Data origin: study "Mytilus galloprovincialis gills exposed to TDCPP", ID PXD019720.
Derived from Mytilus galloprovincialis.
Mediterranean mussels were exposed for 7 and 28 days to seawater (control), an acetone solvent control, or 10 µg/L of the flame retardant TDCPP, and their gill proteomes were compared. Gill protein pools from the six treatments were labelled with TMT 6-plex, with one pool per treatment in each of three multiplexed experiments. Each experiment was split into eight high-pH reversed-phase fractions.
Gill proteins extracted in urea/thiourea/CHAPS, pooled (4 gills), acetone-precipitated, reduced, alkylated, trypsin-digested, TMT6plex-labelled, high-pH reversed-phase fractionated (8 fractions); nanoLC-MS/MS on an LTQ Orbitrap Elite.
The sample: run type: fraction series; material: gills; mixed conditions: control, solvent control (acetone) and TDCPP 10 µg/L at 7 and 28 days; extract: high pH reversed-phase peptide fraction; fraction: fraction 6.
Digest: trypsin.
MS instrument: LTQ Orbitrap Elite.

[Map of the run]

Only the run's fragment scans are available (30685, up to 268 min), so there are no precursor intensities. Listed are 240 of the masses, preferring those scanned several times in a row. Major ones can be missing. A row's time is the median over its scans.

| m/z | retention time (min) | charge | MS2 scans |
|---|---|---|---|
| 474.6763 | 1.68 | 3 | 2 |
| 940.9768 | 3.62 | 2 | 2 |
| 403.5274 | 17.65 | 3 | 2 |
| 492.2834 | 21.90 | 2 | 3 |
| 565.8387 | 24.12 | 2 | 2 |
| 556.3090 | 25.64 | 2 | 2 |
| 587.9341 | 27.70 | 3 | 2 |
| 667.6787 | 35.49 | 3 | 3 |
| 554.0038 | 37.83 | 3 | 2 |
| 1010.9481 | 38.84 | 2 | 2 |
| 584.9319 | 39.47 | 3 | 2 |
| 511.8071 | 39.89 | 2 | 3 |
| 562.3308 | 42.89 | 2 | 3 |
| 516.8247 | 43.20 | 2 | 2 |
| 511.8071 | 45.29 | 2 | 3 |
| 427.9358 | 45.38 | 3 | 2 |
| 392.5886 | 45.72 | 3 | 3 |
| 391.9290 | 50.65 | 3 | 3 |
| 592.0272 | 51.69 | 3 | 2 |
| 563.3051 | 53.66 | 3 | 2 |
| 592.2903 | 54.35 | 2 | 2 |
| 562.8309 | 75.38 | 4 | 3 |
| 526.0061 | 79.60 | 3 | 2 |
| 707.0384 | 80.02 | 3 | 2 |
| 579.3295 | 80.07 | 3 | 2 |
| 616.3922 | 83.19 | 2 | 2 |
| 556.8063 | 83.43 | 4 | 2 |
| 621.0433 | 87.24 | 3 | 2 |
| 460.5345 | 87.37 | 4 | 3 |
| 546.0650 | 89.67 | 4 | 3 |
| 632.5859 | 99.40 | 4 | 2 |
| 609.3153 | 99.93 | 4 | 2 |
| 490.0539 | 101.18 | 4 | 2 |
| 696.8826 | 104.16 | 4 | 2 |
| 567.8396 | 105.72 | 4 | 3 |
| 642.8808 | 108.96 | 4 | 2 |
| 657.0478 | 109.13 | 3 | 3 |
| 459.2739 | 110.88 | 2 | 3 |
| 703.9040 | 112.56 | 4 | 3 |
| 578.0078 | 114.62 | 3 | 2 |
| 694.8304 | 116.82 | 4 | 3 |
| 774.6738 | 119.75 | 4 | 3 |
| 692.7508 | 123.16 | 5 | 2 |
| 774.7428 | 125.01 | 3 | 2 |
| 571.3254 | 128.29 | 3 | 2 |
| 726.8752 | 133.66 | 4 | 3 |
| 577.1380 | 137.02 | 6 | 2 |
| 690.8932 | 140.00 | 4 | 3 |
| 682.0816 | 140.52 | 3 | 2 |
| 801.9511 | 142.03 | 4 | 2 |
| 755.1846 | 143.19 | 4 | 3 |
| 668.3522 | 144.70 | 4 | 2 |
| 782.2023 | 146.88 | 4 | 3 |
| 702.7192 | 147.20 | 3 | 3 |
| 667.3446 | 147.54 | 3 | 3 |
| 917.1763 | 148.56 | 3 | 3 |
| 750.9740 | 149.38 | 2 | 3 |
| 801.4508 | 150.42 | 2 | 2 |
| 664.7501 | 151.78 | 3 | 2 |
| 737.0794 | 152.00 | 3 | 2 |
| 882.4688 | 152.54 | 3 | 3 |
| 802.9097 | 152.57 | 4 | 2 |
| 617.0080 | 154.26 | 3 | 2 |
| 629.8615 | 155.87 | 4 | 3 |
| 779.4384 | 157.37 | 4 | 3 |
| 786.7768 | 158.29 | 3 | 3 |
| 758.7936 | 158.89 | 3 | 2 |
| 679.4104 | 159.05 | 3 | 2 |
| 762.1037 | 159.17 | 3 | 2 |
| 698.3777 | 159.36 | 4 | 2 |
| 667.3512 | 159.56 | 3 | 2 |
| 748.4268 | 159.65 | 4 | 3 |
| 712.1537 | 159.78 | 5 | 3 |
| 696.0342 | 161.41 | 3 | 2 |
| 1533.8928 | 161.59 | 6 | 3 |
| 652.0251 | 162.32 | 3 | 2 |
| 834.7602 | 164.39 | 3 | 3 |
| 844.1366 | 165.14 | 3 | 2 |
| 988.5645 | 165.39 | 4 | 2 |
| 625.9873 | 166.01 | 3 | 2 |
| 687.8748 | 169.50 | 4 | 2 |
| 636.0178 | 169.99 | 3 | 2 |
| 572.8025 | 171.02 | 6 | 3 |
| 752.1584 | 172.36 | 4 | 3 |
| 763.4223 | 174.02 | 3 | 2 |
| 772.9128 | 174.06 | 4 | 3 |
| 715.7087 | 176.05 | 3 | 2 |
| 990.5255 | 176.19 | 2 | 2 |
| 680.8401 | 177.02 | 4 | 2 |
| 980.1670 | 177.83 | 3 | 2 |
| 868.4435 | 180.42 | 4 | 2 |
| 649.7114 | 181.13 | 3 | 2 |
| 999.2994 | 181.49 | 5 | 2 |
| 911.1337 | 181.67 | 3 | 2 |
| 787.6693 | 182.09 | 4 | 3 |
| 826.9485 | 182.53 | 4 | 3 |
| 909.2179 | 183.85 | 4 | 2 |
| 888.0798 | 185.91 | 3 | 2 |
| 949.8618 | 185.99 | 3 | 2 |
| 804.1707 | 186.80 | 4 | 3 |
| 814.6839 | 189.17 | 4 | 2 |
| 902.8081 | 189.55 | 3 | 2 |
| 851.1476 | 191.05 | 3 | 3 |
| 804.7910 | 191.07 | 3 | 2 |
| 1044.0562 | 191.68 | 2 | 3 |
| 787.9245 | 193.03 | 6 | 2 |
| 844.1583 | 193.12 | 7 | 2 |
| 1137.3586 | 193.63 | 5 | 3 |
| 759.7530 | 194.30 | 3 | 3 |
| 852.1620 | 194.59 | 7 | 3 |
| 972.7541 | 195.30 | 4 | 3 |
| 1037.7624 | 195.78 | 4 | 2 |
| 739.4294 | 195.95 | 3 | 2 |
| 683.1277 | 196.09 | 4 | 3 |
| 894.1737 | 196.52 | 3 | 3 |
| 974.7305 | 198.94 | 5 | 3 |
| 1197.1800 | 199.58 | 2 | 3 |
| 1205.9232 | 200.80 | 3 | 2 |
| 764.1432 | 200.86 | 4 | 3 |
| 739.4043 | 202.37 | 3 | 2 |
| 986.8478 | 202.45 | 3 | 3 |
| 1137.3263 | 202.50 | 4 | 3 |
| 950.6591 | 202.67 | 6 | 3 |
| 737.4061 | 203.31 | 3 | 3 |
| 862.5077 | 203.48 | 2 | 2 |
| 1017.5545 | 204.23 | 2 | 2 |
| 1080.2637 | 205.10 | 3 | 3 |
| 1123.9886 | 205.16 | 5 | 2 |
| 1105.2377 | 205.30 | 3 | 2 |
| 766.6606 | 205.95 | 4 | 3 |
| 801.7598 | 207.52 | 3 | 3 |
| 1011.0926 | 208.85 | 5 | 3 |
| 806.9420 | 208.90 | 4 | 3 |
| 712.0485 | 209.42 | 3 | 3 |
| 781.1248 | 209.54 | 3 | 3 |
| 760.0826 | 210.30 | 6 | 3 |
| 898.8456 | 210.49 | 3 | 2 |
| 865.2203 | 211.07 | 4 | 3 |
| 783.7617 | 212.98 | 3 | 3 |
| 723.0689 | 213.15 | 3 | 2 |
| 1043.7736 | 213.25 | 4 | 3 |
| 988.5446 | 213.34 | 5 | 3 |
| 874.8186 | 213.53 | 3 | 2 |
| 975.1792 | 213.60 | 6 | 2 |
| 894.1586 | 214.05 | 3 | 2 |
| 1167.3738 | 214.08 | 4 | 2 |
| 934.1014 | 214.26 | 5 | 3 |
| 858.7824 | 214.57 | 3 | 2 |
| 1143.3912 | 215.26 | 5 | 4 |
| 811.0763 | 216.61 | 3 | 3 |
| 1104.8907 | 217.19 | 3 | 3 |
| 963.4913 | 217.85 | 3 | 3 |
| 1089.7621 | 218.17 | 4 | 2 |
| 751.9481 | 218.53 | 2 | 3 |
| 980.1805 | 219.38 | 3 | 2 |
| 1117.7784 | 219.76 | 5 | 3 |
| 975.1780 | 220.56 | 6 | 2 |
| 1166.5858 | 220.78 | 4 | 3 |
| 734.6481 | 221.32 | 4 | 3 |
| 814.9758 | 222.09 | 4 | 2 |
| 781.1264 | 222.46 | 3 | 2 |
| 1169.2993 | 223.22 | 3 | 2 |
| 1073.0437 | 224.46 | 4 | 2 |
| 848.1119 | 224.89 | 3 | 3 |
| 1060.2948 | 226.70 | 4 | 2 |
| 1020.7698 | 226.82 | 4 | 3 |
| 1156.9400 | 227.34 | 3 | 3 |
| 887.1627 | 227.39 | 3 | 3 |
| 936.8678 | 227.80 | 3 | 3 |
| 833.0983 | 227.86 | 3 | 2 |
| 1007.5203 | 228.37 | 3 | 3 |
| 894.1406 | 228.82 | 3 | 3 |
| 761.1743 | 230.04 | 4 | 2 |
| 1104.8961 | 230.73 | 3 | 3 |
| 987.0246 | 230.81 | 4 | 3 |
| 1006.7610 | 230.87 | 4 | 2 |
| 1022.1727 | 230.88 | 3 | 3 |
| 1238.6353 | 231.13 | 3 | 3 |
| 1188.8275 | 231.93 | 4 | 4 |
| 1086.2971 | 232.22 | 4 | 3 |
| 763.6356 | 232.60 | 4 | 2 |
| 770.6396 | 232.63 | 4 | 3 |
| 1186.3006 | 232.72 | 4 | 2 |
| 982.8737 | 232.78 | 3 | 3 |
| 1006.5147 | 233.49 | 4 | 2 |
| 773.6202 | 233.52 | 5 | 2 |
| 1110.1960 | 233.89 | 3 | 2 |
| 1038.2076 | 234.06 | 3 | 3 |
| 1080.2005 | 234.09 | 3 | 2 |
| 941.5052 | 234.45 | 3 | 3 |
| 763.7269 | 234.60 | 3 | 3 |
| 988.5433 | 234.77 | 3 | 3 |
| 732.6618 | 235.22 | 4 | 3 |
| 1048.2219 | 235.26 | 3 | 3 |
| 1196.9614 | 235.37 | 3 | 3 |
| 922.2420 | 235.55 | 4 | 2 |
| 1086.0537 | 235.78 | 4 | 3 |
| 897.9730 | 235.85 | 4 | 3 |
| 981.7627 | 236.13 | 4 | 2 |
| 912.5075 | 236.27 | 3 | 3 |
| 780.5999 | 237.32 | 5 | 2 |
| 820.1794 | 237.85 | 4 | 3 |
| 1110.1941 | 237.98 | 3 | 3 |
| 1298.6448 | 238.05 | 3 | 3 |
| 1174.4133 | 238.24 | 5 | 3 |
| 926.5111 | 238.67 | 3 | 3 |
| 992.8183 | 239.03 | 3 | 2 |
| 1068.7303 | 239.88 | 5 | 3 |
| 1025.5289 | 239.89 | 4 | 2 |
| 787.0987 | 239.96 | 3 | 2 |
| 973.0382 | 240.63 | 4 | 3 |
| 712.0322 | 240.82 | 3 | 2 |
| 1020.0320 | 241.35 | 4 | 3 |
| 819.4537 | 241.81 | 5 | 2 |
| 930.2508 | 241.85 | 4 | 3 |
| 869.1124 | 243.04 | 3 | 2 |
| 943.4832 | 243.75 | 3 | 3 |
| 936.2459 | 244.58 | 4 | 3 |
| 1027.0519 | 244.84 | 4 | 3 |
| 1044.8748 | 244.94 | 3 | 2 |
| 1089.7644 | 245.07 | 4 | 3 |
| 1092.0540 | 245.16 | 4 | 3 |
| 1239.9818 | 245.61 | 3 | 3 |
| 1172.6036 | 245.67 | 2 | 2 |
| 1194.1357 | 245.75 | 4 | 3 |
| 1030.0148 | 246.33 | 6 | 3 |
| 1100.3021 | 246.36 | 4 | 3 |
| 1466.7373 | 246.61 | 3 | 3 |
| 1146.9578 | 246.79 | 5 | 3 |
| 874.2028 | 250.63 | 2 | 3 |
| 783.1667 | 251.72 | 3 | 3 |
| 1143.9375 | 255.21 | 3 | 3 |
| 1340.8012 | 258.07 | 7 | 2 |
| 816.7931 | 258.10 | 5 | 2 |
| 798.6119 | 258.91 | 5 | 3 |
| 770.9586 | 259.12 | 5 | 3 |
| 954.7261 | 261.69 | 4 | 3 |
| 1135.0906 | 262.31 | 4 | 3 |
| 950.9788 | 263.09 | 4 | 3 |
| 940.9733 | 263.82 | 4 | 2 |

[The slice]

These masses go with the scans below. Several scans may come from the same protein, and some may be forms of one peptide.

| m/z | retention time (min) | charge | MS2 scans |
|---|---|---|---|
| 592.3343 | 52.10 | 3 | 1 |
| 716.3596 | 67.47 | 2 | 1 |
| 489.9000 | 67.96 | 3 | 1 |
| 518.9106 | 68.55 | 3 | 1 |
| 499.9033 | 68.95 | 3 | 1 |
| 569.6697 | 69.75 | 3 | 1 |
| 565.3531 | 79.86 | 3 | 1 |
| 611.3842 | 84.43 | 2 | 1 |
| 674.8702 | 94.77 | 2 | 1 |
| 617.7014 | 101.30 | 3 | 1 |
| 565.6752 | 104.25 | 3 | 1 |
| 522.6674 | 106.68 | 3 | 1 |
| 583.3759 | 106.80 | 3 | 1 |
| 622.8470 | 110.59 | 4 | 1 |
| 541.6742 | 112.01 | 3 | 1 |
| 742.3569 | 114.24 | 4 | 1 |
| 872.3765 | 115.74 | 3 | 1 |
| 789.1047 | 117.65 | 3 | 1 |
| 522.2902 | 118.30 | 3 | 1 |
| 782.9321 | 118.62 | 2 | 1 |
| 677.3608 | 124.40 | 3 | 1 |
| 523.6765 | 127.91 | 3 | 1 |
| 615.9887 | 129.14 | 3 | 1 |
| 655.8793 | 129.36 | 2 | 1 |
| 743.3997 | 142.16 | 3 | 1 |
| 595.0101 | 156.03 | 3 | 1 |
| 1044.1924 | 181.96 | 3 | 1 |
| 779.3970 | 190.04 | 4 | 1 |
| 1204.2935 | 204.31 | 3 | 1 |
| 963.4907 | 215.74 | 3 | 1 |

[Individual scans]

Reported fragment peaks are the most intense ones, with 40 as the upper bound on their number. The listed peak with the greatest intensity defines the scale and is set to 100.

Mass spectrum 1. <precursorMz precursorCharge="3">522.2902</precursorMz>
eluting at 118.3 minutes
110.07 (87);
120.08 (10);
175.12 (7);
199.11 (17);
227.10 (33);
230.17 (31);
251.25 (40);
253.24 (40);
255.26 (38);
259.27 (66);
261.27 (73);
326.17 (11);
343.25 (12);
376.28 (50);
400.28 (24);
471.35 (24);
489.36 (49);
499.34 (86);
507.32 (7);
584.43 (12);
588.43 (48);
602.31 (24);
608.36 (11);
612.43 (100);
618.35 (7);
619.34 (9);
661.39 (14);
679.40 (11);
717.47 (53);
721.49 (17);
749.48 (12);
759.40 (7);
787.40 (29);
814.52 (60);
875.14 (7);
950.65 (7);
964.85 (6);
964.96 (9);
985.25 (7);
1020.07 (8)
Call: [+229.1629]-AWDQGVATMK[+229.1629]
Reliability: probable, 90%
Protein: peptidylprolyl isomerase (MGAL_10B081789, A0A8B6G566)
Fragment annotation:
  376.28 y1
  230.17 intact tag
  787.40 b5
  602.31 b3
  661.39 y4-H2O
  679.40 y4
  608.36 y3
  507.32 y2
  759.40 a5
Another precursor seems to contribute: [+229.1629]-IGVLHPEVLK[+229.1629] [z=3] - b2 400.28, y2 489.36, b3 499.34, y3 588.43, b4 612.43, y4 717.47, b5 749.48, y5 814.52

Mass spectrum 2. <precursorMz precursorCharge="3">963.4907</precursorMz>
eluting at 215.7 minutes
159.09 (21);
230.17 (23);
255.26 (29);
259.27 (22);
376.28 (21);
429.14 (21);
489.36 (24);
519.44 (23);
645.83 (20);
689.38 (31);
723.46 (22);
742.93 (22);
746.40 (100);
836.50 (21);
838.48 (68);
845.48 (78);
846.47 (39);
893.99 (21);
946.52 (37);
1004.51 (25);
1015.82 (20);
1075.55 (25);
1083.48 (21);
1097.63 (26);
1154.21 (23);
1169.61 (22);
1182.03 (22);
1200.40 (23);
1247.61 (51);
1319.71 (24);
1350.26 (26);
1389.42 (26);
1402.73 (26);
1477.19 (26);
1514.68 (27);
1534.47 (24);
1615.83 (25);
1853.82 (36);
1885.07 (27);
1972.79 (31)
Call: [+229.1629]-VSC[+57.0215]LGVTEDGMAVATGSWDSFLK[+229.1629]
Reliability: probable, 90%
Protein: Guanine nucleotide-binding protein G(I)/G(S)/G(T) subunit beta-1 (MGAL_10B085388, A0A8B6ERM7)
Fragment annotation:
  746.40 b5
  845.48 b6
  838.48 y5
  1247.61 b10
  946.52 b7
  689.38 b4
  1075.55 b8
  489.36 y2
  230.17 intact tag
  723.46 y4
  159.09 Imm-W
  376.28 y1

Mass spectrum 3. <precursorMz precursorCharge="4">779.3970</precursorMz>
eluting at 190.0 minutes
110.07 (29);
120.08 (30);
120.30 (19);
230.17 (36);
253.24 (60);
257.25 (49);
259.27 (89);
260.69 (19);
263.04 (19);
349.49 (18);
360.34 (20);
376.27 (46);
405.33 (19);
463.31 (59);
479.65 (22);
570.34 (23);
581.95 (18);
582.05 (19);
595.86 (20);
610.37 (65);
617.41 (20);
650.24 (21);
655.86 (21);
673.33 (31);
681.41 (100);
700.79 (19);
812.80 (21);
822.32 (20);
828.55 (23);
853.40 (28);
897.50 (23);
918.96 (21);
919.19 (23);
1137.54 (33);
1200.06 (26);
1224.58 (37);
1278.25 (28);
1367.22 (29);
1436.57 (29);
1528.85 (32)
Call: [+229.1629]-ADQEIGMYSHDNIIC[+57.0215]GITSVAFSK[+229.1629]
Reliability: probable, 90%
Protein: Guanine nucleotide-binding protein G(I)/G(S)/G(T) subunit beta-1 (MGAL_10B085388, A0A8B6ERM7)
Fragment annotation:
  681.41 y4
  610.37 y3
  463.31 y2
  376.27 y1
  1224.58 b9
  230.17 intact tag
  1137.54 b8
  673.33 b4
  120.08 Imm-F
  110.07 Imm-H

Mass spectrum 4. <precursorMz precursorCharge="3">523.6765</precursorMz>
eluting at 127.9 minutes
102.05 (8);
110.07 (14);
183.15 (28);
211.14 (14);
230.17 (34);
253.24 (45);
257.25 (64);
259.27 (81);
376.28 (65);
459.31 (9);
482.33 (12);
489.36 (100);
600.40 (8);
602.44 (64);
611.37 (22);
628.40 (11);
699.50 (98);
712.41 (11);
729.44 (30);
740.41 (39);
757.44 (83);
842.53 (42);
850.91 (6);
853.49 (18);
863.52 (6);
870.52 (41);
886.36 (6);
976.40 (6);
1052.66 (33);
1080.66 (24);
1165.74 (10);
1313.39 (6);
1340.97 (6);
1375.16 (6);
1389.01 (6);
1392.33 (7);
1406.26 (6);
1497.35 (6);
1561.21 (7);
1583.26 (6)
Call: [+229.1629]-RLEELPLLK[+229.1629]
Reliability: confident, 99%
Protein: Eukaryotic translation initiation factor 3 subunit A (MGAL_10B047468, A0A8B6EYI6)
Fragment annotation:
  489.36 y2
  699.50 y4
  757.44 b4
  376.28 y1
  602.44 y3
  842.53 a5
  870.52 b5
  740.41 b4-NH3
  230.17 intact tag
  1052.66 y7-H2O
  729.44 a4
  183.15 LP-CO internal
  1080.66 b7
  611.37 b3-NH3
  853.49 b5-NH3
  211.14 LP internal
  482.33 b2-NH3
  628.40 b3
  1165.74 y8-H2O
  600.40 a3
  102.05 Imm-E

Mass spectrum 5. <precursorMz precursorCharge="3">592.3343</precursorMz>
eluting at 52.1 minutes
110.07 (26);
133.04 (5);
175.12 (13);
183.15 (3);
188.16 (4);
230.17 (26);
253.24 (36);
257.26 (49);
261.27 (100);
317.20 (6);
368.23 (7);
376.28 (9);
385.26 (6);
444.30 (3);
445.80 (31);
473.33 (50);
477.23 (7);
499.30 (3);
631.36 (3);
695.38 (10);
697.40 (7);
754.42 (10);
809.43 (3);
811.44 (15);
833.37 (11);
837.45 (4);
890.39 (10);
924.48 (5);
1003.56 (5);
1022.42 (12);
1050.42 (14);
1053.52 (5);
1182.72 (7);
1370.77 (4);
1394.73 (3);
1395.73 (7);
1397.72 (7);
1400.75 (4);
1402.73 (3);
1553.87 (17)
Call: [+229.1629]-AK[+229.1629]ESM[+15.9949]GPTNPIR
Reliability: probable, 90%
Protein: 14-3-3 protein gamma/eta (MGAL_10B084759, A0A8B6CDR3)
Fragment annotation:
  230.17 intact tag
  175.12 y1
  754.42 y7
  697.40 y6
  368.23 y3-NH3
  385.26 y3
  1003.56 b5-H2O
  924.48 y9-CH4SO
  837.45 y8-CH4SO
  499.30 y4

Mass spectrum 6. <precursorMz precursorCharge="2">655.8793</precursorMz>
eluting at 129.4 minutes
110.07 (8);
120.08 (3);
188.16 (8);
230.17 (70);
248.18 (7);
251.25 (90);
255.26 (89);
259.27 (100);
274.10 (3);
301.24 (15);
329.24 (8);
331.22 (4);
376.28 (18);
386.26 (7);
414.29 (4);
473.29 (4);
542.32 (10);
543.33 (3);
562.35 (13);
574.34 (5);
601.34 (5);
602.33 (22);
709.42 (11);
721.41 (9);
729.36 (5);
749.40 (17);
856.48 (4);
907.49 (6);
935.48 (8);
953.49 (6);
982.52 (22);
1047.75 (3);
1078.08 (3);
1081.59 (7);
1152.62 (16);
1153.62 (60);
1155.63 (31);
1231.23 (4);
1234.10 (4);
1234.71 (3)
Call: [+229.1629]-VGSEFWK[+229.1629]
Reliability: confident, 99%
Protein: MYCBP-associated protein (MGAL_10B006969, A0A8B6BIY8)
Fragment annotation:
  230.17 intact tag
  982.52 y6
  602.33 b4
  376.28 y1
  749.40 b5
  301.24 a1
  562.35 y2
  709.42 y3
  721.41 a5
  935.48 b6
  329.24 b1
  386.26 b2
  907.49 y5-H2O
  574.34 a4
  473.29 b3
  120.08 Imm-F
  274.10 GSE internal

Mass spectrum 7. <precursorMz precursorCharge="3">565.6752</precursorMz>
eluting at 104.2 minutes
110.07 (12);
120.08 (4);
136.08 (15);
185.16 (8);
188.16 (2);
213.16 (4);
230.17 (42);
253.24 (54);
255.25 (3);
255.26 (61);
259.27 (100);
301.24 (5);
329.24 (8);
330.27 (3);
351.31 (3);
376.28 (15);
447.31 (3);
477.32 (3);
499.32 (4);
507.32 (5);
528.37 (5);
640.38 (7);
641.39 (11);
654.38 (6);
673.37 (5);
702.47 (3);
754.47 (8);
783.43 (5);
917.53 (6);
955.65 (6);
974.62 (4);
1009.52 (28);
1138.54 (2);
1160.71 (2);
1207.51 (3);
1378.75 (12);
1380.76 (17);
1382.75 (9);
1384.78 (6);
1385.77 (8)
Call: [+229.1629]-VK[+229.1629]PEEFMK[+229.1629]
Reliability: confident, 99%
Protein: Bifunctional polynucleotide phosphatase/kinase (MGAL_10B068040, A0A8B6GZQ1)
Fragment annotation:
  230.17 intact tag
  1009.52 y6
  376.28 y1
  329.24 b1
  654.38 y3
  507.32 y2
  783.43 y4
  301.24 a1
  120.08 Imm-F

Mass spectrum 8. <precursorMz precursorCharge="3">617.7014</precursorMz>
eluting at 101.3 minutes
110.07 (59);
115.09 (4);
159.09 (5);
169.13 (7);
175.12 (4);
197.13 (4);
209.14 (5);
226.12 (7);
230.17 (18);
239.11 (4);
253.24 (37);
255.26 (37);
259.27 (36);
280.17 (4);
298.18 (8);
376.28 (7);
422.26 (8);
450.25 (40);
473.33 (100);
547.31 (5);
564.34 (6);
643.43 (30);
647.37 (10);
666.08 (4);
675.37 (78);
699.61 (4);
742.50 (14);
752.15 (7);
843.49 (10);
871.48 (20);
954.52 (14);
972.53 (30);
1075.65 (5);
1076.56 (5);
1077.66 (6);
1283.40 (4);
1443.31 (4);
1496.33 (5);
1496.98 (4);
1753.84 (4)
Call: [+229.1629]-GYPQPVTHVGIPK[+229.1629]
Reliability: confident, 99%
Protein: MYCBP-associated protein (MGAL_10B006969, A0A8B6BIY8)
Fragment annotation:
  473.33 y2
  675.37 b4
  110.07 Imm-H
  450.25 b2
  972.53 b7
  643.43 y4
  871.48 b6
  230.17 intact tag
  954.52 b7-H2O
  742.50 y5
  843.49 a6
  647.37 a4
  422.26 a2
  298.18 PVT internal
  169.13 PV-CO internal
  376.28 y1
  226.12 PQ internal
  547.31 b3
  280.17 PVT-H2O internal
  239.11 TH internal
  197.13 PV internal

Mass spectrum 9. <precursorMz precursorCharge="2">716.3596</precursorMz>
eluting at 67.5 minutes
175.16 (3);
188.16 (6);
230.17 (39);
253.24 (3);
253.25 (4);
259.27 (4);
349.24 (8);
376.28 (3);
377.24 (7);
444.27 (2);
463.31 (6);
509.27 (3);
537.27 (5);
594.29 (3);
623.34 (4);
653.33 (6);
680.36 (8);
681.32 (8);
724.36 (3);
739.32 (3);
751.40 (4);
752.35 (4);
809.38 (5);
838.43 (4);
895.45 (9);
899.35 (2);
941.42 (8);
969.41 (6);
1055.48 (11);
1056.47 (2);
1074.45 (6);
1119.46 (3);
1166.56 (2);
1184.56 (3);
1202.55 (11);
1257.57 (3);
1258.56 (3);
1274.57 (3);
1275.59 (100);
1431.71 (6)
Call: [+229.1629]-FC[+57.0215]GSAGC[+57.0215]SK[+229.1629]
Reliability: confident, 99%
Protein: a variant or close relative of Myticin C (mync_MYTGA, A7DWX0)
Fragment annotation:
  230.17 intact tag
  1055.48 y8
  895.45 y7
  681.32 b4
  349.24 a1
  680.36 y4
  941.42 a7
  377.24 b1
  969.41 b7
  653.33 a4
  463.31 y2
  1431.71 prec
  537.27 b2
  809.38 b6
  752.35 b5
  751.40 y5
  838.43 y6
  623.34 y3
  376.28 y1
  724.36 a5
  594.29 b3
  509.27 a2

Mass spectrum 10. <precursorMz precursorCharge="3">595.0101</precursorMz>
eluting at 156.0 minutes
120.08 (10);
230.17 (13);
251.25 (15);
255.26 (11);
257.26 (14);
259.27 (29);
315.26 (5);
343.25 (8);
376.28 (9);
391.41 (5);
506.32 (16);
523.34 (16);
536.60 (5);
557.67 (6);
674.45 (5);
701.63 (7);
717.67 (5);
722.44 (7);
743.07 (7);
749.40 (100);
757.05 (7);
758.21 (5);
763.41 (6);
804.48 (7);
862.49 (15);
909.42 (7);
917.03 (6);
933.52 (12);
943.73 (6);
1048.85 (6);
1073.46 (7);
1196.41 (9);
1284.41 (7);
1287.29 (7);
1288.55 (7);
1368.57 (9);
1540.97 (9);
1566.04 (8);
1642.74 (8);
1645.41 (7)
Call: [+229.1629]-LYQDIAQQAFK[+229.1629]
Reliability: confident, 99%
Protein: Eukaryotic translation initiation factor 3 subunit A (MGAL_10B047468, A0A8B6EYI6)
Fragment annotation:
  749.40 b4
  506.32 b2
  523.34 y2
  862.49 b5
  230.17 intact tag
  933.52 b6
  120.08 Imm-F
  376.28 y1
  343.25 b1
  722.44 y4
  315.26 a1

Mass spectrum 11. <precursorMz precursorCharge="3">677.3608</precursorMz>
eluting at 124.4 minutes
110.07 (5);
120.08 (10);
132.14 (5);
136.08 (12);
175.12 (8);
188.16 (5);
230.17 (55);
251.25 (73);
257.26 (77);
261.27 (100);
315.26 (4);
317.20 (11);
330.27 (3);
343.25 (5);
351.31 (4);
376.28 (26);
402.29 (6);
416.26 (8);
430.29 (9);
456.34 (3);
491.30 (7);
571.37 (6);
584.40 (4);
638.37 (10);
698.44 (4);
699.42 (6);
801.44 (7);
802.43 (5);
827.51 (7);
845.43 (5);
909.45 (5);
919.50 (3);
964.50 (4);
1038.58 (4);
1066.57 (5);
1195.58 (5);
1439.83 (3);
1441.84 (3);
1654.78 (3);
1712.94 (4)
Call: [+229.1629]-K[+229.1629]DGC[+57.0215]FYYFDK[+229.1629]
Reliability: probable, 95%
Protein: Meiosis expressed gene 1 protein homolog (MGAL_10B068831, A0A8B6G0M6)
Fragment annotation:
  230.17 intact tag
  376.28 y1
  136.08 Imm-Y
  120.08 Imm-F
  638.37 y3
  801.44 y4
  491.30 y2
  1066.57 b5
  964.50 y5
  1038.58 a5
  919.50 b4
  1654.78 b9

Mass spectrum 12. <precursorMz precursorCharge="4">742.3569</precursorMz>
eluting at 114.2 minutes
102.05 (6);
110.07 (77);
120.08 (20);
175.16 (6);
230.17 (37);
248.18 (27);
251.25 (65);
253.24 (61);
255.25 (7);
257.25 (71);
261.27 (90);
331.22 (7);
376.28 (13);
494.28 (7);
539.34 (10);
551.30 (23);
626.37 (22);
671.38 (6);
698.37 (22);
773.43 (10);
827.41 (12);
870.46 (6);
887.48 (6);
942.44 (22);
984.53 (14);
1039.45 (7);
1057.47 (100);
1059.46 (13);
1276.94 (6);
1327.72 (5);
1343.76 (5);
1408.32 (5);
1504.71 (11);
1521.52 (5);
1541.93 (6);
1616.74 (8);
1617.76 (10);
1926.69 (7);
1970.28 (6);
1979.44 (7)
Call: not identified

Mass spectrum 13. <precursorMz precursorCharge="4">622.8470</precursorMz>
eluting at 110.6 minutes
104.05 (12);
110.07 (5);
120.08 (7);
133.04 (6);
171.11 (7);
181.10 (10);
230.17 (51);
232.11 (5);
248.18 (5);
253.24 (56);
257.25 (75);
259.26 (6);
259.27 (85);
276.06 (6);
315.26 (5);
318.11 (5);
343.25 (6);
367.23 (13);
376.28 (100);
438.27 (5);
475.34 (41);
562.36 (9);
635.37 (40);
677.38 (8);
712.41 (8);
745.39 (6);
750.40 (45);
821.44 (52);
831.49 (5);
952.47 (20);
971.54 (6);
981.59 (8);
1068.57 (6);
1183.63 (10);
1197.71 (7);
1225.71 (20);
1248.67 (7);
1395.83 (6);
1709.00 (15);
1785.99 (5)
Call: [+229.1629]-HAGK[+229.1629]EPFPTIMADC[+57.0215]VK[+229.1629]
Reliability: confident, 99%
Protein: Asparaginyl-tRNA synthetase (MGAL_10B071494, A0A8B6H8N6)
Fragment annotation:
  376.28 y1
  821.44 y5
  230.17 intact tag
  750.40 y4
  475.34 y2
  635.37 y3
  1225.71 b7
  952.47 y6
  367.23 b1
  104.05 Imm-M
  712.41 b9++
  981.59 b5
  120.08 Imm-F
  1197.71 a7
  133.04 Imm-C(cam)
  745.39 y11-H2O++
  276.06 DC[+57.0215] internal
  438.27 b2
  110.07 Imm-H
  318.11 MAD internal

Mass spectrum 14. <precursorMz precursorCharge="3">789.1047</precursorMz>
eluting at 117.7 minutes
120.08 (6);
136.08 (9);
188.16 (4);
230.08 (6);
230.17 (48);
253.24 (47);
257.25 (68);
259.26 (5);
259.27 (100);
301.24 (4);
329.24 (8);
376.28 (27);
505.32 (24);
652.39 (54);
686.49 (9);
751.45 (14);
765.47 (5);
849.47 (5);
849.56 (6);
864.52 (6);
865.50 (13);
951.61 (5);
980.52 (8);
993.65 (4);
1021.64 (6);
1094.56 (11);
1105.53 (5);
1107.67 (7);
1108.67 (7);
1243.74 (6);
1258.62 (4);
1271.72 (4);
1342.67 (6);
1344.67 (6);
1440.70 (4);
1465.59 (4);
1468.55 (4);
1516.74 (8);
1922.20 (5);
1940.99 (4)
Call: [+229.1629]-VK[+229.1629]YTASYNDNVFEK[+229.1629]
Reliability: confident, 99%
Protein: peptidylprolyl isomerase (MGAL_10B081789, A0A8B6G566)
Fragment annotation:
  652.39 y3
  230.17 intact tag
  376.28 y1
  505.32 y2
  751.45 y4
  865.50 y5
  1094.56 y7
  136.08 Imm-Y
  686.49 b2
  1516.74 y11
  980.52 y6
  329.24 b1
  1108.67 b6
  1243.74 a7
  1021.64 b5
  1344.67 y9
  120.08 Imm-F
  849.56 b3
  1271.72 b7
  301.24 a1
  993.65 a5

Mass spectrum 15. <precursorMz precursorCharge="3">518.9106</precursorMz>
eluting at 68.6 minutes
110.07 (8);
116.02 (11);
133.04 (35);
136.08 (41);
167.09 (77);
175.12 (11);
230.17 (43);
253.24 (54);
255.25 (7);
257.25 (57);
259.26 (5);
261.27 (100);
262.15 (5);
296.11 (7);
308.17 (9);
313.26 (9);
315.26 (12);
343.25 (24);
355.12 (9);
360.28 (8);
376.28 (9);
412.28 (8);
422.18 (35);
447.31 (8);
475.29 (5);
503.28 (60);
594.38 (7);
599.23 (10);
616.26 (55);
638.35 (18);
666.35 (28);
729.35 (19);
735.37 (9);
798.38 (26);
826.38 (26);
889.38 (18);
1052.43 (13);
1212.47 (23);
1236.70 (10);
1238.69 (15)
Call: [+229.1629]-IC[+57.0215]YC[+57.0215]LH[+57.0215]C[+57.0215]SR
Reliability: probable, 90%
Protein: a variant or close relative of Myticin C (mync_MYTGA, A7DWX0)
Fragment annotation:
  503.28 b2
  616.26 y4
  230.17 intact tag
  136.08 Imm-Y
  133.04 Imm-C(cam)
  422.18 y3
  666.35 b3
  826.38 b4
  798.38 a4
  343.25 b1
  1212.47 y8
  729.35 y5
  638.35 a3
  889.38 y6
  1052.43 y7
  315.26 a1
  175.12 y1
  599.23 y4-NH3
  355.12 H[+57.0215]C[+57.0215] internal
  308.17 LH[+57.0215] internal
  110.07 Imm-H
  262.15 y2
  475.29 a2

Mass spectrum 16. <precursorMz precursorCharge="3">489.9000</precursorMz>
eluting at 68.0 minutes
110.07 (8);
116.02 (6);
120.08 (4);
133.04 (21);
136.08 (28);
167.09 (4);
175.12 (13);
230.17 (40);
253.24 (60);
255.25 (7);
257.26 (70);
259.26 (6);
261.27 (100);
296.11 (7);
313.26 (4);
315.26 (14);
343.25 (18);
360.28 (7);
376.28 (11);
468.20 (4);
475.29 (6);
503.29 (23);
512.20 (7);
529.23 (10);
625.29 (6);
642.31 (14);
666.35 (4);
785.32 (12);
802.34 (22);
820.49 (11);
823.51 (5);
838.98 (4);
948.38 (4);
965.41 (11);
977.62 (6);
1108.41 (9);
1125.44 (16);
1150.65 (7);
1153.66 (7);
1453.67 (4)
Call: [+229.1629]-IC[+57.0215]YC[+57.0215]LH[+57.0215]C[+57.0215]R
Reliability: probable, 90%
Protein: Myticin C (mync_MYTGA, A7DWX0)
Fragment annotation:
  230.17 intact tag
  136.08 Imm-Y
  503.29 b2
  802.34 y5
  133.04 Imm-C(cam)
  343.25 b1
  1125.44 y7
  642.31 y4
  315.26 a1
  175.12 y1
  785.32 y5-NH3
  965.41 y6
  529.23 y3
  1108.41 y7-NH3
  110.07 Imm-H
  512.20 y3-NH3
  475.29 a2
  625.29 y4-NH3
  948.38 y6-NH3
  666.35 b3
  468.20 C[+57.0215]LH[+57.0215] internal

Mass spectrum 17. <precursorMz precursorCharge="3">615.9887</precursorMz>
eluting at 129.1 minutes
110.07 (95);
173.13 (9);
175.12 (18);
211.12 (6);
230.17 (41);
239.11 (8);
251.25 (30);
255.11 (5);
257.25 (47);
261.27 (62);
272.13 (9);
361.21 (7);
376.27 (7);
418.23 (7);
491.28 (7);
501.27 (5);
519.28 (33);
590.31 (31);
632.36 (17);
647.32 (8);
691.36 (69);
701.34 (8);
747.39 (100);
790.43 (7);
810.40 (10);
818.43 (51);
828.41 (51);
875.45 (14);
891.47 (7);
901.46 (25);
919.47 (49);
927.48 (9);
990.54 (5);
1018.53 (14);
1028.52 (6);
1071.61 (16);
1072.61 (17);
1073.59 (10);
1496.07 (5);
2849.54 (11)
Call: [+229.1629]-MGTLDATVHTVMANR
Reliability: confident, 99%
Protein: protein disulfide-isomerase (MGAL_10B043772, A0A8B6FXU3)
Fragment annotation:
  747.39 b5
  110.07 Imm-H
  691.36 y6
  828.41 y7
  818.43 b6
  919.47 b7
  230.17 intact tag
  519.28 b3
  590.31 y5
  901.46 b7-H2O
  175.12 y1
  632.36 b4
  1018.53 b8
  810.40 y7-H2O
  927.48 y8
  272.13 y2-NH3
  239.11 HT internal
  891.47 a7
  491.28 a3
  361.21 b1
  418.23 b2
  790.43 a6
  1028.52 y9
  211.12 HT-CO internal
  990.54 a8
  501.27 b3-H2O

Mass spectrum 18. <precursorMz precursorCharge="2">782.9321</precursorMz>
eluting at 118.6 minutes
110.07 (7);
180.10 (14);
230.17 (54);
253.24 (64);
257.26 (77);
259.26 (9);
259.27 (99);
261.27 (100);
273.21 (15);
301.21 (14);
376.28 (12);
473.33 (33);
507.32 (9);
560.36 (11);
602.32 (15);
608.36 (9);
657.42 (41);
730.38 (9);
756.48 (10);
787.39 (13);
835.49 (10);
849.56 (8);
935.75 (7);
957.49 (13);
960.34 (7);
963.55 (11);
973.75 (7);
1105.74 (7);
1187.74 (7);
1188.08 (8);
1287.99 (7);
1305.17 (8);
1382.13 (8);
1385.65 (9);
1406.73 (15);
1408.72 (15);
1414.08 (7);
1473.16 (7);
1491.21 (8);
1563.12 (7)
Same neutral mass as scan 1, in a different charge state and at about the same time. Shared peaks include scan 1's b3, b5, y1, y2 and y3.
Call: [+229.1629]-AWDQGVATMK[+229.1629]
Reliability: confident, 99%
Protein: peptidylprolyl isomerase (MGAL_10B081789, A0A8B6G566)
Fragment annotation:
  230.17 intact tag
  602.32 b3
  273.21 a1
  301.21 b1
  957.49 b7
  787.39 b5
  376.28 y1
  963.55 y7
  835.49 y6
  507.32 y2
  730.38 b4
  608.36 y3

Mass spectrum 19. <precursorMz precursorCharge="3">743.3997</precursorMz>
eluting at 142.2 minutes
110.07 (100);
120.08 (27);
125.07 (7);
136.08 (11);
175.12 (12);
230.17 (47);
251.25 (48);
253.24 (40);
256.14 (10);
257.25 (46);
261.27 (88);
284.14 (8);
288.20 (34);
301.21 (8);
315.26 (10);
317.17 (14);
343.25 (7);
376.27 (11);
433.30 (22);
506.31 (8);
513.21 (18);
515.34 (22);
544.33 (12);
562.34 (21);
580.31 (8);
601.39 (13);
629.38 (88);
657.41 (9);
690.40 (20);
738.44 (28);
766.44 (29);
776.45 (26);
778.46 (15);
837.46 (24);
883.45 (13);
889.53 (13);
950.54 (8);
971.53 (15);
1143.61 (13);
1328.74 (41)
Call: [+229.1629]-ATLNHPWNDLFQEGK[+229.1629]
Reliability: confident, 99%
Protein: Uncharacterized protein (MGAL_10B066940, A0A8B6E6J3)
Fragment annotation:
  110.07 Imm-H
  629.38 b4
  230.17 intact tag
  766.44 b5
  738.44 a5
  120.08 Imm-F
  837.46 y5
  515.34 b3
  433.30 y2
  562.34 y3
  690.40 y4
  513.21 PWND internal
  601.39 a4
  544.33 y3-H2O
  376.27 y1
  950.54 y6
  301.21 b1

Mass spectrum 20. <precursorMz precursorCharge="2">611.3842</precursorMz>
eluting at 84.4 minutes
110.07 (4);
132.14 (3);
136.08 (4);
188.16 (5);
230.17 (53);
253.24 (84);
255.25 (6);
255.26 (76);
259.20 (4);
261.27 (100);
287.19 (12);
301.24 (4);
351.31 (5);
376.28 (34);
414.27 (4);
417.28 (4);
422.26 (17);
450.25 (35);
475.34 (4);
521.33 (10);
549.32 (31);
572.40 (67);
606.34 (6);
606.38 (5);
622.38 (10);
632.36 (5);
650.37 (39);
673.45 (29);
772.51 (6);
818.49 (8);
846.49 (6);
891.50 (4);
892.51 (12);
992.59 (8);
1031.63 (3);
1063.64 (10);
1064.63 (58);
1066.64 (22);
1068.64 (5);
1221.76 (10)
Call: [+229.1629]-GYVTPVK[+229.1629]
Reliability: confident, 99%
Protein: Cathepsin L (MGAL_10B048562, A0A8B6ERX1)
Fragment annotation:
  572.40 y3
  230.17 intact tag
  650.37 b4
  450.25 b2
  376.28 y1
  549.32 b3
  673.45 y4
  422.26 a2
  287.19 b1
  521.33 a3
  622.38 a4
  1221.76 prec
  818.49 a6
  846.49 b6
  772.51 y5
  632.36 b4-H2O
  475.34 y2
  136.08 Imm-Y
  259.20 a1

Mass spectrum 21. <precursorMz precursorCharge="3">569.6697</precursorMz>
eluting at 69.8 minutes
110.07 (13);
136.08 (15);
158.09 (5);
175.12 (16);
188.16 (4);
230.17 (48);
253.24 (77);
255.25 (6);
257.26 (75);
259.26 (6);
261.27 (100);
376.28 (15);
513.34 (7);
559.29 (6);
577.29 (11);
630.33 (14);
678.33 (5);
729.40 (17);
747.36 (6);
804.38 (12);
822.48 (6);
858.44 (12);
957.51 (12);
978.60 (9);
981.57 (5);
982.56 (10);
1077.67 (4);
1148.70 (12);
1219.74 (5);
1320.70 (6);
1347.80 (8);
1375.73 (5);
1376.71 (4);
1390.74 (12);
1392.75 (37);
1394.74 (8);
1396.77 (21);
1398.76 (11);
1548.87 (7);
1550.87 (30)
Call: [+229.1629]-YK[+229.1629]VEVAAQANR
Reliability: confident, 99%
Protein: 14-3-3 protein gamma/eta (MGAL_10B084759, A0A8B6CDR3)
Fragment annotation:
  230.17 intact tag
  729.40 y7
  175.12 y1
  136.08 Imm-Y
  630.33 y6
  858.44 y8
  957.51 y9
  1148.70 b6
  978.60 b4
  1347.80 b8
  559.29 y5
  1219.74 b7
  158.09 y1-NH3
  1077.67 b5

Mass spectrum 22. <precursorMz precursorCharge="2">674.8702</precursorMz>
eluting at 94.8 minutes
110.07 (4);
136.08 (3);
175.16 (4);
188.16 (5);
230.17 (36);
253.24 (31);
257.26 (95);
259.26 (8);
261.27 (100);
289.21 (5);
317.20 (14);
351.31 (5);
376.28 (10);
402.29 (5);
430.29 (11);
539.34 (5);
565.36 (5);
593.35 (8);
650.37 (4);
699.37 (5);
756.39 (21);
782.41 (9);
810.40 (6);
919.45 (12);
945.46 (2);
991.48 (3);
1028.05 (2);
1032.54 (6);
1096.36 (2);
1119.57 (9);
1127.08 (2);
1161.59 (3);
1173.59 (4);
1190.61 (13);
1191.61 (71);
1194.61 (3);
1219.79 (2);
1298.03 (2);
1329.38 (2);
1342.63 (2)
Call: [+229.1629]-SLYGC[+57.0215]YK[+229.1629]
Reliability: confident, 99%
Protein: Myticin C (mync_MYTGA, A7DWX0)
Fragment annotation:
  230.17 intact tag
  756.39 y4
  317.20 b1
  919.45 y5
  430.29 b2
  376.28 y1
  782.41 a5
  593.35 b3
  1032.54 y6
  810.40 b5
  402.29 a2
  699.37 y3
  289.21 a1
  565.36 a3
  539.34 y2
  650.37 b4
  136.08 Imm-Y

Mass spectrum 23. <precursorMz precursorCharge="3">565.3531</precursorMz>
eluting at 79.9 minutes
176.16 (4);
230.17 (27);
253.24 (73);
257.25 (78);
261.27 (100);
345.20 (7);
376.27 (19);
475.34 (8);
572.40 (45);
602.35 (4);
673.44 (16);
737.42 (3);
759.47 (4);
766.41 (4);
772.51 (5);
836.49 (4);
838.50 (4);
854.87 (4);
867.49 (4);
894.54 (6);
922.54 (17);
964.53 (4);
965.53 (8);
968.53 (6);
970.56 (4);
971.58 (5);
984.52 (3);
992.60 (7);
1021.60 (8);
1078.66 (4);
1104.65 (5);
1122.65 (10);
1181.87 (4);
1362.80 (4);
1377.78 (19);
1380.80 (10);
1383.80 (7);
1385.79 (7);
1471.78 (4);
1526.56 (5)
Relative to scan 20, this peptide measures about 472.28 Da heavier. Shared peaks include that scan's y1, y2, y3, y4 and y5. Moved by the same mass: scan 20's b1 to 759.47 (b3 here), b2 to 922.54 (b4 here), b3 to 1021.60 (b5 here), b4 to 1122.65 (b6 here).
Call: [+229.1629]-DK[+229.1629]GYVTPVK[+229.1629]
Reliability: confident, 99%
Protein: Cathepsin L (MGAL_10B048562, A0A8B6ERX1)
Fragment annotation:
  572.40 y3
  230.17 intact tag
  376.27 y1
  922.54 b4
  673.44 y4
  1122.65 b6
  1021.60 b5
  475.34 y2
  992.60 y7
  345.20 b1
  894.54 a4
  772.51 y5
  1104.65 b6-H2O
  759.47 b3

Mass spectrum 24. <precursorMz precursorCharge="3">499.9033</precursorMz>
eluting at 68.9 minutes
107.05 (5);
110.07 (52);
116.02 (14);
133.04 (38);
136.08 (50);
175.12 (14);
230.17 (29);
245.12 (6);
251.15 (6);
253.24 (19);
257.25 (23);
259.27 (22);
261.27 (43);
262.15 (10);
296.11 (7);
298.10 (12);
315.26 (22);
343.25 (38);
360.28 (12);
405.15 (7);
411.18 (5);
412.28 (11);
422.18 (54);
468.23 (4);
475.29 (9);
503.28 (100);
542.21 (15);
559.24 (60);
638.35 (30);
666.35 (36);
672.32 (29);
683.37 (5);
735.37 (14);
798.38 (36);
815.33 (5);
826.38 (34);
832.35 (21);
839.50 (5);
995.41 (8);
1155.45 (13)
Against scan 15, the neutral mass is about 57.02 Da lighter. The peaks in common include scan 15's b1, b2, b3, b4, y1, y2 and y3. Moved by the same mass: scan 15's y4 to 559.24, y5 to 672.32, y6 to 832.35, y7 to 995.41, y8 to 1155.45.
Call: [+229.1629]-IC[+57.0215]YC[+57.0215]LHC[+57.0215]SR
Reliability: confident, 99%
Protein: a variant or close relative of Myticin C (mync_MYTGA, A7DWX0)
Fragment annotation:
  503.28 b2
  559.24 y4
  422.18 y3
  110.07 Imm-H
  136.08 Imm-Y
  343.25 b1
  133.04 Imm-C(cam)
  798.38 a4
  666.35 b3
  826.38 b4
  638.35 a3
  672.32 y5
  230.17 intact tag
  315.26 a1
  832.35 y6
  542.21 y4-NH3
  175.12 y1
  1155.45 y8
  298.10 HC[+57.0215] internal
  262.15 y2
  475.29 a2
  995.41 y7
  405.15 y3-NH3
  245.12 y2-NH3
  251.15 LH internal
  411.18 C[+57.0215]LH internal
  815.33 y6-NH3

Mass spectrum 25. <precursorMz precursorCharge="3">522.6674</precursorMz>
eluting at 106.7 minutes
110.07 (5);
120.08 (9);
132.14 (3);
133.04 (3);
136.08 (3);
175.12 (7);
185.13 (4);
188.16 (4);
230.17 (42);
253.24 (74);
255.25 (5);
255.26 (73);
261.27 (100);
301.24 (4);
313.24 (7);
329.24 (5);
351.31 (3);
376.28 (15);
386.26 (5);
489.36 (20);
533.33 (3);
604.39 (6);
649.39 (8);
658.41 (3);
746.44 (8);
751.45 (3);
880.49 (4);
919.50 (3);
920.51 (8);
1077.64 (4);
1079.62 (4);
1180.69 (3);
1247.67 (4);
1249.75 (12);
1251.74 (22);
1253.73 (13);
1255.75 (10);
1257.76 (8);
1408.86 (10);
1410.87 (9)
Call: [+229.1629]-VK[+229.1629]EFDLK[+229.1629]
Reliability: probable, 90%
Protein: Eukaryotic translation initiation factor 3 subunit A (MGAL_10B047468, A0A8B6EYI6)
Fragment annotation:
  230.17 intact tag
  489.36 y2
  376.28 y1
  120.08 Imm-F
  604.39 y3
  329.24 b1
  301.24 a1
  880.49 y5
  1077.64 b5
  751.45 y4

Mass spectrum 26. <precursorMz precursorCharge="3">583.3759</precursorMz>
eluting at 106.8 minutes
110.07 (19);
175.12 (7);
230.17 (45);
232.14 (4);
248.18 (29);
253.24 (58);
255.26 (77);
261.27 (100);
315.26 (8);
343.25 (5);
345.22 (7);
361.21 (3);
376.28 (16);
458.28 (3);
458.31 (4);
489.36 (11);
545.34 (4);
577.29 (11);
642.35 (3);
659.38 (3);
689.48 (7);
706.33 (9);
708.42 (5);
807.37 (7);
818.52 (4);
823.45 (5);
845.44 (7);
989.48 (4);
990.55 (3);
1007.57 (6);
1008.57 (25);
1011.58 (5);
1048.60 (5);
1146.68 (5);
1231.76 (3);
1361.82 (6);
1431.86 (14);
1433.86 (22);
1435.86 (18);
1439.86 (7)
Call: [+229.1629]-LK[+229.1629]TEESLLK[+229.1629]
Reliability: probable, 90%
Protein: Eukaryotic translation initiation factor 2A (MGAL_10B076953, A0A8B6EZ91)
Fragment annotation:
  230.17 intact tag
  376.28 y1
  489.36 y2
  315.26 a1
  689.48 y4
  1048.60 y7
  1146.68 b6
  343.25 b1
  818.52 y5

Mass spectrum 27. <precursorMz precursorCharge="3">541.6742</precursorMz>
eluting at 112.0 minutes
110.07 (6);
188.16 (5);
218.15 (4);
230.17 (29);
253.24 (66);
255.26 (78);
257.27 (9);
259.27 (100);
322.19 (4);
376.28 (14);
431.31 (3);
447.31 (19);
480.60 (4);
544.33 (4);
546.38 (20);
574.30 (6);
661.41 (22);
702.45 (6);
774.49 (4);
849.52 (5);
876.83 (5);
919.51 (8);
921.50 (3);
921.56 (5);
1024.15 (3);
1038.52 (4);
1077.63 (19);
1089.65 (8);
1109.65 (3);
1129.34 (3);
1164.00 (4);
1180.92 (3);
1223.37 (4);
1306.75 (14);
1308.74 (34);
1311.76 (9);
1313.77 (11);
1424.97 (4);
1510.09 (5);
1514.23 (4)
Call: [+229.1629]-K[+229.1629]DFIDVAK[+229.1629]
Reliability: confident, 99%
Protein: Bifunctional polynucleotide phosphatase/kinase (MGAL_10B068040, A0A8B6GZQ1)
Fragment annotation:
  230.17 intact tag
  661.41 y4
  546.38 y3
  1077.63 b5
  447.31 y2
  376.28 y1
  702.45 b2
  921.56 y6
  849.52 b3
  774.49 y5

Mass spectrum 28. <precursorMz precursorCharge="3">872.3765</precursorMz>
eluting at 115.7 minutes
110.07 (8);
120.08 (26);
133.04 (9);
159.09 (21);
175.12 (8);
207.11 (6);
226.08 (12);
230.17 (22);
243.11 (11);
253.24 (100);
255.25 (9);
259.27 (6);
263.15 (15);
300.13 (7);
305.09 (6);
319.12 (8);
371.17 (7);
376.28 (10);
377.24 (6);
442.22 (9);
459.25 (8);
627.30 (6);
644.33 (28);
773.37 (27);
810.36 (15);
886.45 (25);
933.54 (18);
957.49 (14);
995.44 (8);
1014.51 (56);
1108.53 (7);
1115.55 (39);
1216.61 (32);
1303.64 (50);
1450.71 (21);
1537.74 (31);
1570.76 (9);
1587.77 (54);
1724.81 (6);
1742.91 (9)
Call: NQGQC[+57.0215]GSC[+57.0215]WSFSTTGALEGQHFR
Reliability: confident, 99%
Protein: Cathepsin L (MGAL_10B048562, A0A8B6ERX1)
Fragment annotation:
  1014.51 y9
  1303.64 y12
  1115.55 y10
  1216.61 y11
  1537.74 y14
  644.33 y5
  773.37 y6
  120.08 Imm-F
  886.45 y7
  159.09 Imm-W
  1450.71 y13
  957.49 y8
  226.08 b2-NH3
  243.11 b2
  133.04 Imm-C(cam)
  442.22 y3-NH3
  110.07 Imm-H
  175.12 y1
  459.25 y3
  300.13 b3
  305.09 C[+57.0215]GS internal
  627.30 y5-NH3

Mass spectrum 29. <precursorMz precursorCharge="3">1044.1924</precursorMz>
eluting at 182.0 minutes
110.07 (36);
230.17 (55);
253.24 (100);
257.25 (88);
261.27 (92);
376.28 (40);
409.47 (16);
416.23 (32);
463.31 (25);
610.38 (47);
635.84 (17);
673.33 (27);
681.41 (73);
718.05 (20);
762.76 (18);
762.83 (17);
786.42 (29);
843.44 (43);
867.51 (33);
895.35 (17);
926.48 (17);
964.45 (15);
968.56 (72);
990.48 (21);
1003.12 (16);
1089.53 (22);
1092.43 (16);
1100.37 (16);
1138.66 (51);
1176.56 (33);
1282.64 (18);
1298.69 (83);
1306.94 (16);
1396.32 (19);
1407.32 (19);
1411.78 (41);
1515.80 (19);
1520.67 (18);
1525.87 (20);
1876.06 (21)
Compared with scan 3, this peptide measures about 16.00 Da heavier. Shared peaks include that scan's b4, y1, y2, y3 and y4.
Call: [+229.1629]-ADQEIGM[+15.9949]YSHDNIIC[+57.0215]GITSVAFSK[+229.1629]
Reliability: confident, 99%
Protein: Guanine nucleotide-binding protein G(I)/G(S)/G(T) subunit beta-1 (MGAL_10B085388, A0A8B6ERM7)
Fragment annotation:
  1298.69 y10
  681.41 y4
  968.56 y7
  230.17 intact tag
  1138.66 y9
  610.38 y3
  843.44 b6
  1411.78 y11
  376.28 y1
  110.07 Imm-H
  867.51 y6
  416.23 b2
  786.42 b5
  673.33 b4
  463.31 y2
  1089.53 b8-CH4SO
  990.48 b7
  926.48 b7-CH4SO

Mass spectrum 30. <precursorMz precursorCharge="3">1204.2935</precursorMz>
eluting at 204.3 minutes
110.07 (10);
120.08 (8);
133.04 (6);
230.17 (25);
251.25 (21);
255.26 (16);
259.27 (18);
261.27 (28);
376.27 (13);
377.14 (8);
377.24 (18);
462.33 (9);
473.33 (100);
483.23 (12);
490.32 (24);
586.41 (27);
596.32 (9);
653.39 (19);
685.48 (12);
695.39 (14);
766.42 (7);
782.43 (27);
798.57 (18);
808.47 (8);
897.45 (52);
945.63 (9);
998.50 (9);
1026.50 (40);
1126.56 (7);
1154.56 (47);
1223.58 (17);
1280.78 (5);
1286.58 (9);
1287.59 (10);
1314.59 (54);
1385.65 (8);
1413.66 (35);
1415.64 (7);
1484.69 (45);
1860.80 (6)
Call: [+229.1629]-FIYEDEQC[+57.0215]VAFNDISAQAPTHFLVIPK[+229.1629]
Reliability: confident, 99%
Protein: Histidine triad (HIT) family protein (MGAL_10B094417, A0A8B6C7Q3)
Fragment annotation:
  473.33 y2
  1314.59 b8
  897.45 b5
  1154.56 b7
  1484.69 b10
  1026.50 b6
  1413.66 b9
  782.43 b4
  586.41 y3
  230.17 intact tag
  490.32 b2
  653.39 b3
  377.24 b1
  798.57 y5
  695.39 PTHFLV internal
  376.27 y1
  685.48 y4
  483.23 PTHF internal
  110.07 Imm-H
  945.63 y6
  596.32 PTHFL internal
  462.33 a2
  998.50 a6
  377.14 FND internal
  120.08 Imm-F
  1385.65 a9
  1126.56 a7
  133.04 Imm-C(cam)

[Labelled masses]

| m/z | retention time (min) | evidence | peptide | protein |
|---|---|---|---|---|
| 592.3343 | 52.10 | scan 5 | [+229.1629]-AK[+229.1629]ESM[+15.9949]GPTNPIR | 14-3-3 protein gamma/eta (A0A8B6CDR3) |
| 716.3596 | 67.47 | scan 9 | [+229.1629]-FC[+57.0215]GSAGC[+57.0215]SK[+229.1629] | a variant or close relative of Myticin C (A7DWX0) |
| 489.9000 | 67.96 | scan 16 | [+229.1629]-IC[+57.0215]YC[+57.0215]LH[+57.0215]C[+57.0215]R | Myticin C (A7DWX0) |
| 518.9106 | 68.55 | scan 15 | [+229.1629]-IC[+57.0215]YC[+57.0215]LH[+57.0215]C[+57.0215]SR | a variant or close relative of Myticin C (A7DWX0) |
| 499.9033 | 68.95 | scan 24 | [+229.1629]-IC[+57.0215]YC[+57.0215]LHC[+57.0215]SR | a variant or close relative of Myticin C (A7DWX0) |
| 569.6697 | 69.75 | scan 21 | [+229.1629]-YK[+229.1629]VEVAAQANR | 14-3-3 protein gamma/eta (A0A8B6CDR3) |
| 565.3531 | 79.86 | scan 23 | [+229.1629]-DK[+229.1629]GYVTPVK[+229.1629] | Cathepsin L (A0A8B6ERX1) |
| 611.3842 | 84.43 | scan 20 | [+229.1629]-GYVTPVK[+229.1629] | Cathepsin L (A0A8B6ERX1) |
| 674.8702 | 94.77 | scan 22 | [+229.1629]-SLYGC[+57.0215]YK[+229.1629] | Myticin C (A7DWX0) |
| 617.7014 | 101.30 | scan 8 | [+229.1629]-GYPQPVTHVGIPK[+229.1629] | MYCBP-associated protein (A0A8B6BIY8) |
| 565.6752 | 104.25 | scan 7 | [+229.1629]-VK[+229.1629]PEEFMK[+229.1629] | Bifunctional polynucleotide phosphatase/kinase (A0A8B6GZQ1) |
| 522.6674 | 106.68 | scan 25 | [+229.1629]-VK[+229.1629]EFDLK[+229.1629] | Eukaryotic translation initiation factor 3 subunit A (A0A8B6EYI6) |
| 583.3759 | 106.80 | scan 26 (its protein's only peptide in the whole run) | [+229.1629]-LK[+229.1629]TEESLLK[+229.1629] | Eukaryotic translation initiation factor 2A (A0A8B6EZ91) (rests on one peptide) |
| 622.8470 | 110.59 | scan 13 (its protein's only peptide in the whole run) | [+229.1629]-HAGK[+229.1629]EPFPTIMADC[+57.0215]VK[+229.1629] | Asparaginyl-tRNA synthetase (A0A8B6H8N6) (rests on one peptide) |
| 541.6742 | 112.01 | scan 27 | [+229.1629]-K[+229.1629]DFIDVAK[+229.1629] | Bifunctional polynucleotide phosphatase/kinase (A0A8B6GZQ1) |
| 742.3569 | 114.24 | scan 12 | unlabelled | - |
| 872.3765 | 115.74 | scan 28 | NQGQC[+57.0215]GSC[+57.0215]WSFSTTGALEGQHFR | Cathepsin L (A0A8B6ERX1) |
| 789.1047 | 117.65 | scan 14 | [+229.1629]-VK[+229.1629]YTASYNDNVFEK[+229.1629] | peptidylprolyl isomerase (A0A8B6G566) |
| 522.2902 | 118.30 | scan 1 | [+229.1629]-AWDQGVATMK[+229.1629] | peptidylprolyl isomerase (A0A8B6G566) |
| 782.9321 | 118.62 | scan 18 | [+229.1629]-AWDQGVATMK[+229.1629] | peptidylprolyl isomerase (A0A8B6G566) |
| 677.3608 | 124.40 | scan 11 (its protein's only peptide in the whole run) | [+229.1629]-K[+229.1629]DGC[+57.0215]FYYFDK[+229.1629] | Meiosis expressed gene 1 protein homolog (A0A8B6G0M6) (rests on one peptide) |
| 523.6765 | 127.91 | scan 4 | [+229.1629]-RLEELPLLK[+229.1629] | Eukaryotic translation initiation factor 3 subunit A (A0A8B6EYI6) |
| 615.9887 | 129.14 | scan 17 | [+229.1629]-MGTLDATVHTVMANR | protein disulfide-isomerase (A0A8B6FXU3) |
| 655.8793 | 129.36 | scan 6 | [+229.1629]-VGSEFWK[+229.1629] | MYCBP-associated protein (A0A8B6BIY8) |
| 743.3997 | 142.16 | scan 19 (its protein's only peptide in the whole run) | [+229.1629]-ATLNHPWNDLFQEGK[+229.1629] | Uncharacterized protein (A0A8B6E6J3) (rests on one peptide) |
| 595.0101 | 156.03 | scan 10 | [+229.1629]-LYQDIAQQAFK[+229.1629] | Eukaryotic translation initiation factor 3 subunit A (A0A8B6EYI6) |
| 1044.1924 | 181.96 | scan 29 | [+229.1629]-ADQEIGM[+15.9949]YSHDNIIC[+57.0215]GITSVAFSK[+229.1629] | Guanine nucleotide-binding protein G(I)/G(S)/G(T) subunit beta-1 (A0A8B6ERM7) |
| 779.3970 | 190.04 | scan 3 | [+229.1629]-ADQEIGMYSHDNIIC[+57.0215]GITSVAFSK[+229.1629] | Guanine nucleotide-binding protein G(I)/G(S)/G(T) subunit beta-1 (A0A8B6ERM7) |
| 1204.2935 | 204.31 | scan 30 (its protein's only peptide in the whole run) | [+229.1629]-FIYEDEQC[+57.0215]VAFNDISAQAPTHFLVIPK[+229.1629] | Histidine triad (HIT) family protein (A0A8B6C7Q3) (rests on one peptide) |
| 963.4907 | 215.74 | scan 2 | [+229.1629]-VSC[+57.0215]LGVTEDGMAVATGSWDSFLK[+229.1629] | Guanine nucleotide-binding protein G(I)/G(S)/G(T) subunit beta-1 (A0A8B6ERM7) |

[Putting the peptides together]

- Scans 1, 14 and 18: 2 peptides of peptidylprolyl isomerase (MGAL_10B081789, A0A8B6G566). These scans cover residues 79-88 and 162-175 of its 193 residues.
- Scans 2, 3 and 29: 2 peptides of Guanine nucleotide-binding protein G(I)/G(S)/G(T) subunit beta-1 (MGAL_10B085388, A0A8B6ERM7). These scans cover residues 221-244 and 279-301 of its 304 residues.
- Scans 4, 10 and 25: 3 peptides of Eukaryotic translation initiation factor 3 subunit A (MGAL_10B047468, A0A8B6EYI6). These scans cover residues 173-183, 699-707 and 772-778 of its 921 residues.
- Scans 5 and 21: 2 peptides of 14-3-3 protein gamma/eta (MGAL_10B084759, A0A8B6CDR3). These scans cover residues 133-143 and 161-172 of its 250 residues.
- Scans 6 and 8: 2 peptides of MYCBP-associated protein (MGAL_10B006969, A0A8B6BIY8). These scans cover residues 274-280 and 302-314 of its 888 residues.
- Scans 7 and 27: 2 peptides of Bifunctional polynucleotide phosphatase/kinase (MGAL_10B068040, A0A8B6GZQ1). These scans cover residues 118-125 and 320-327 of its 412 residues.
- Scans 9, 15, 16, 22 and 24: 4 peptides of Myticin C (mync_MYTGA, A7DWX0) or of its close relatives.
- Scans 20, 23 and 28: 3 peptides of Cathepsin L (MGAL_10B048562, A0A8B6ERX1). These scans cover residues 156-187 of its 365 residues.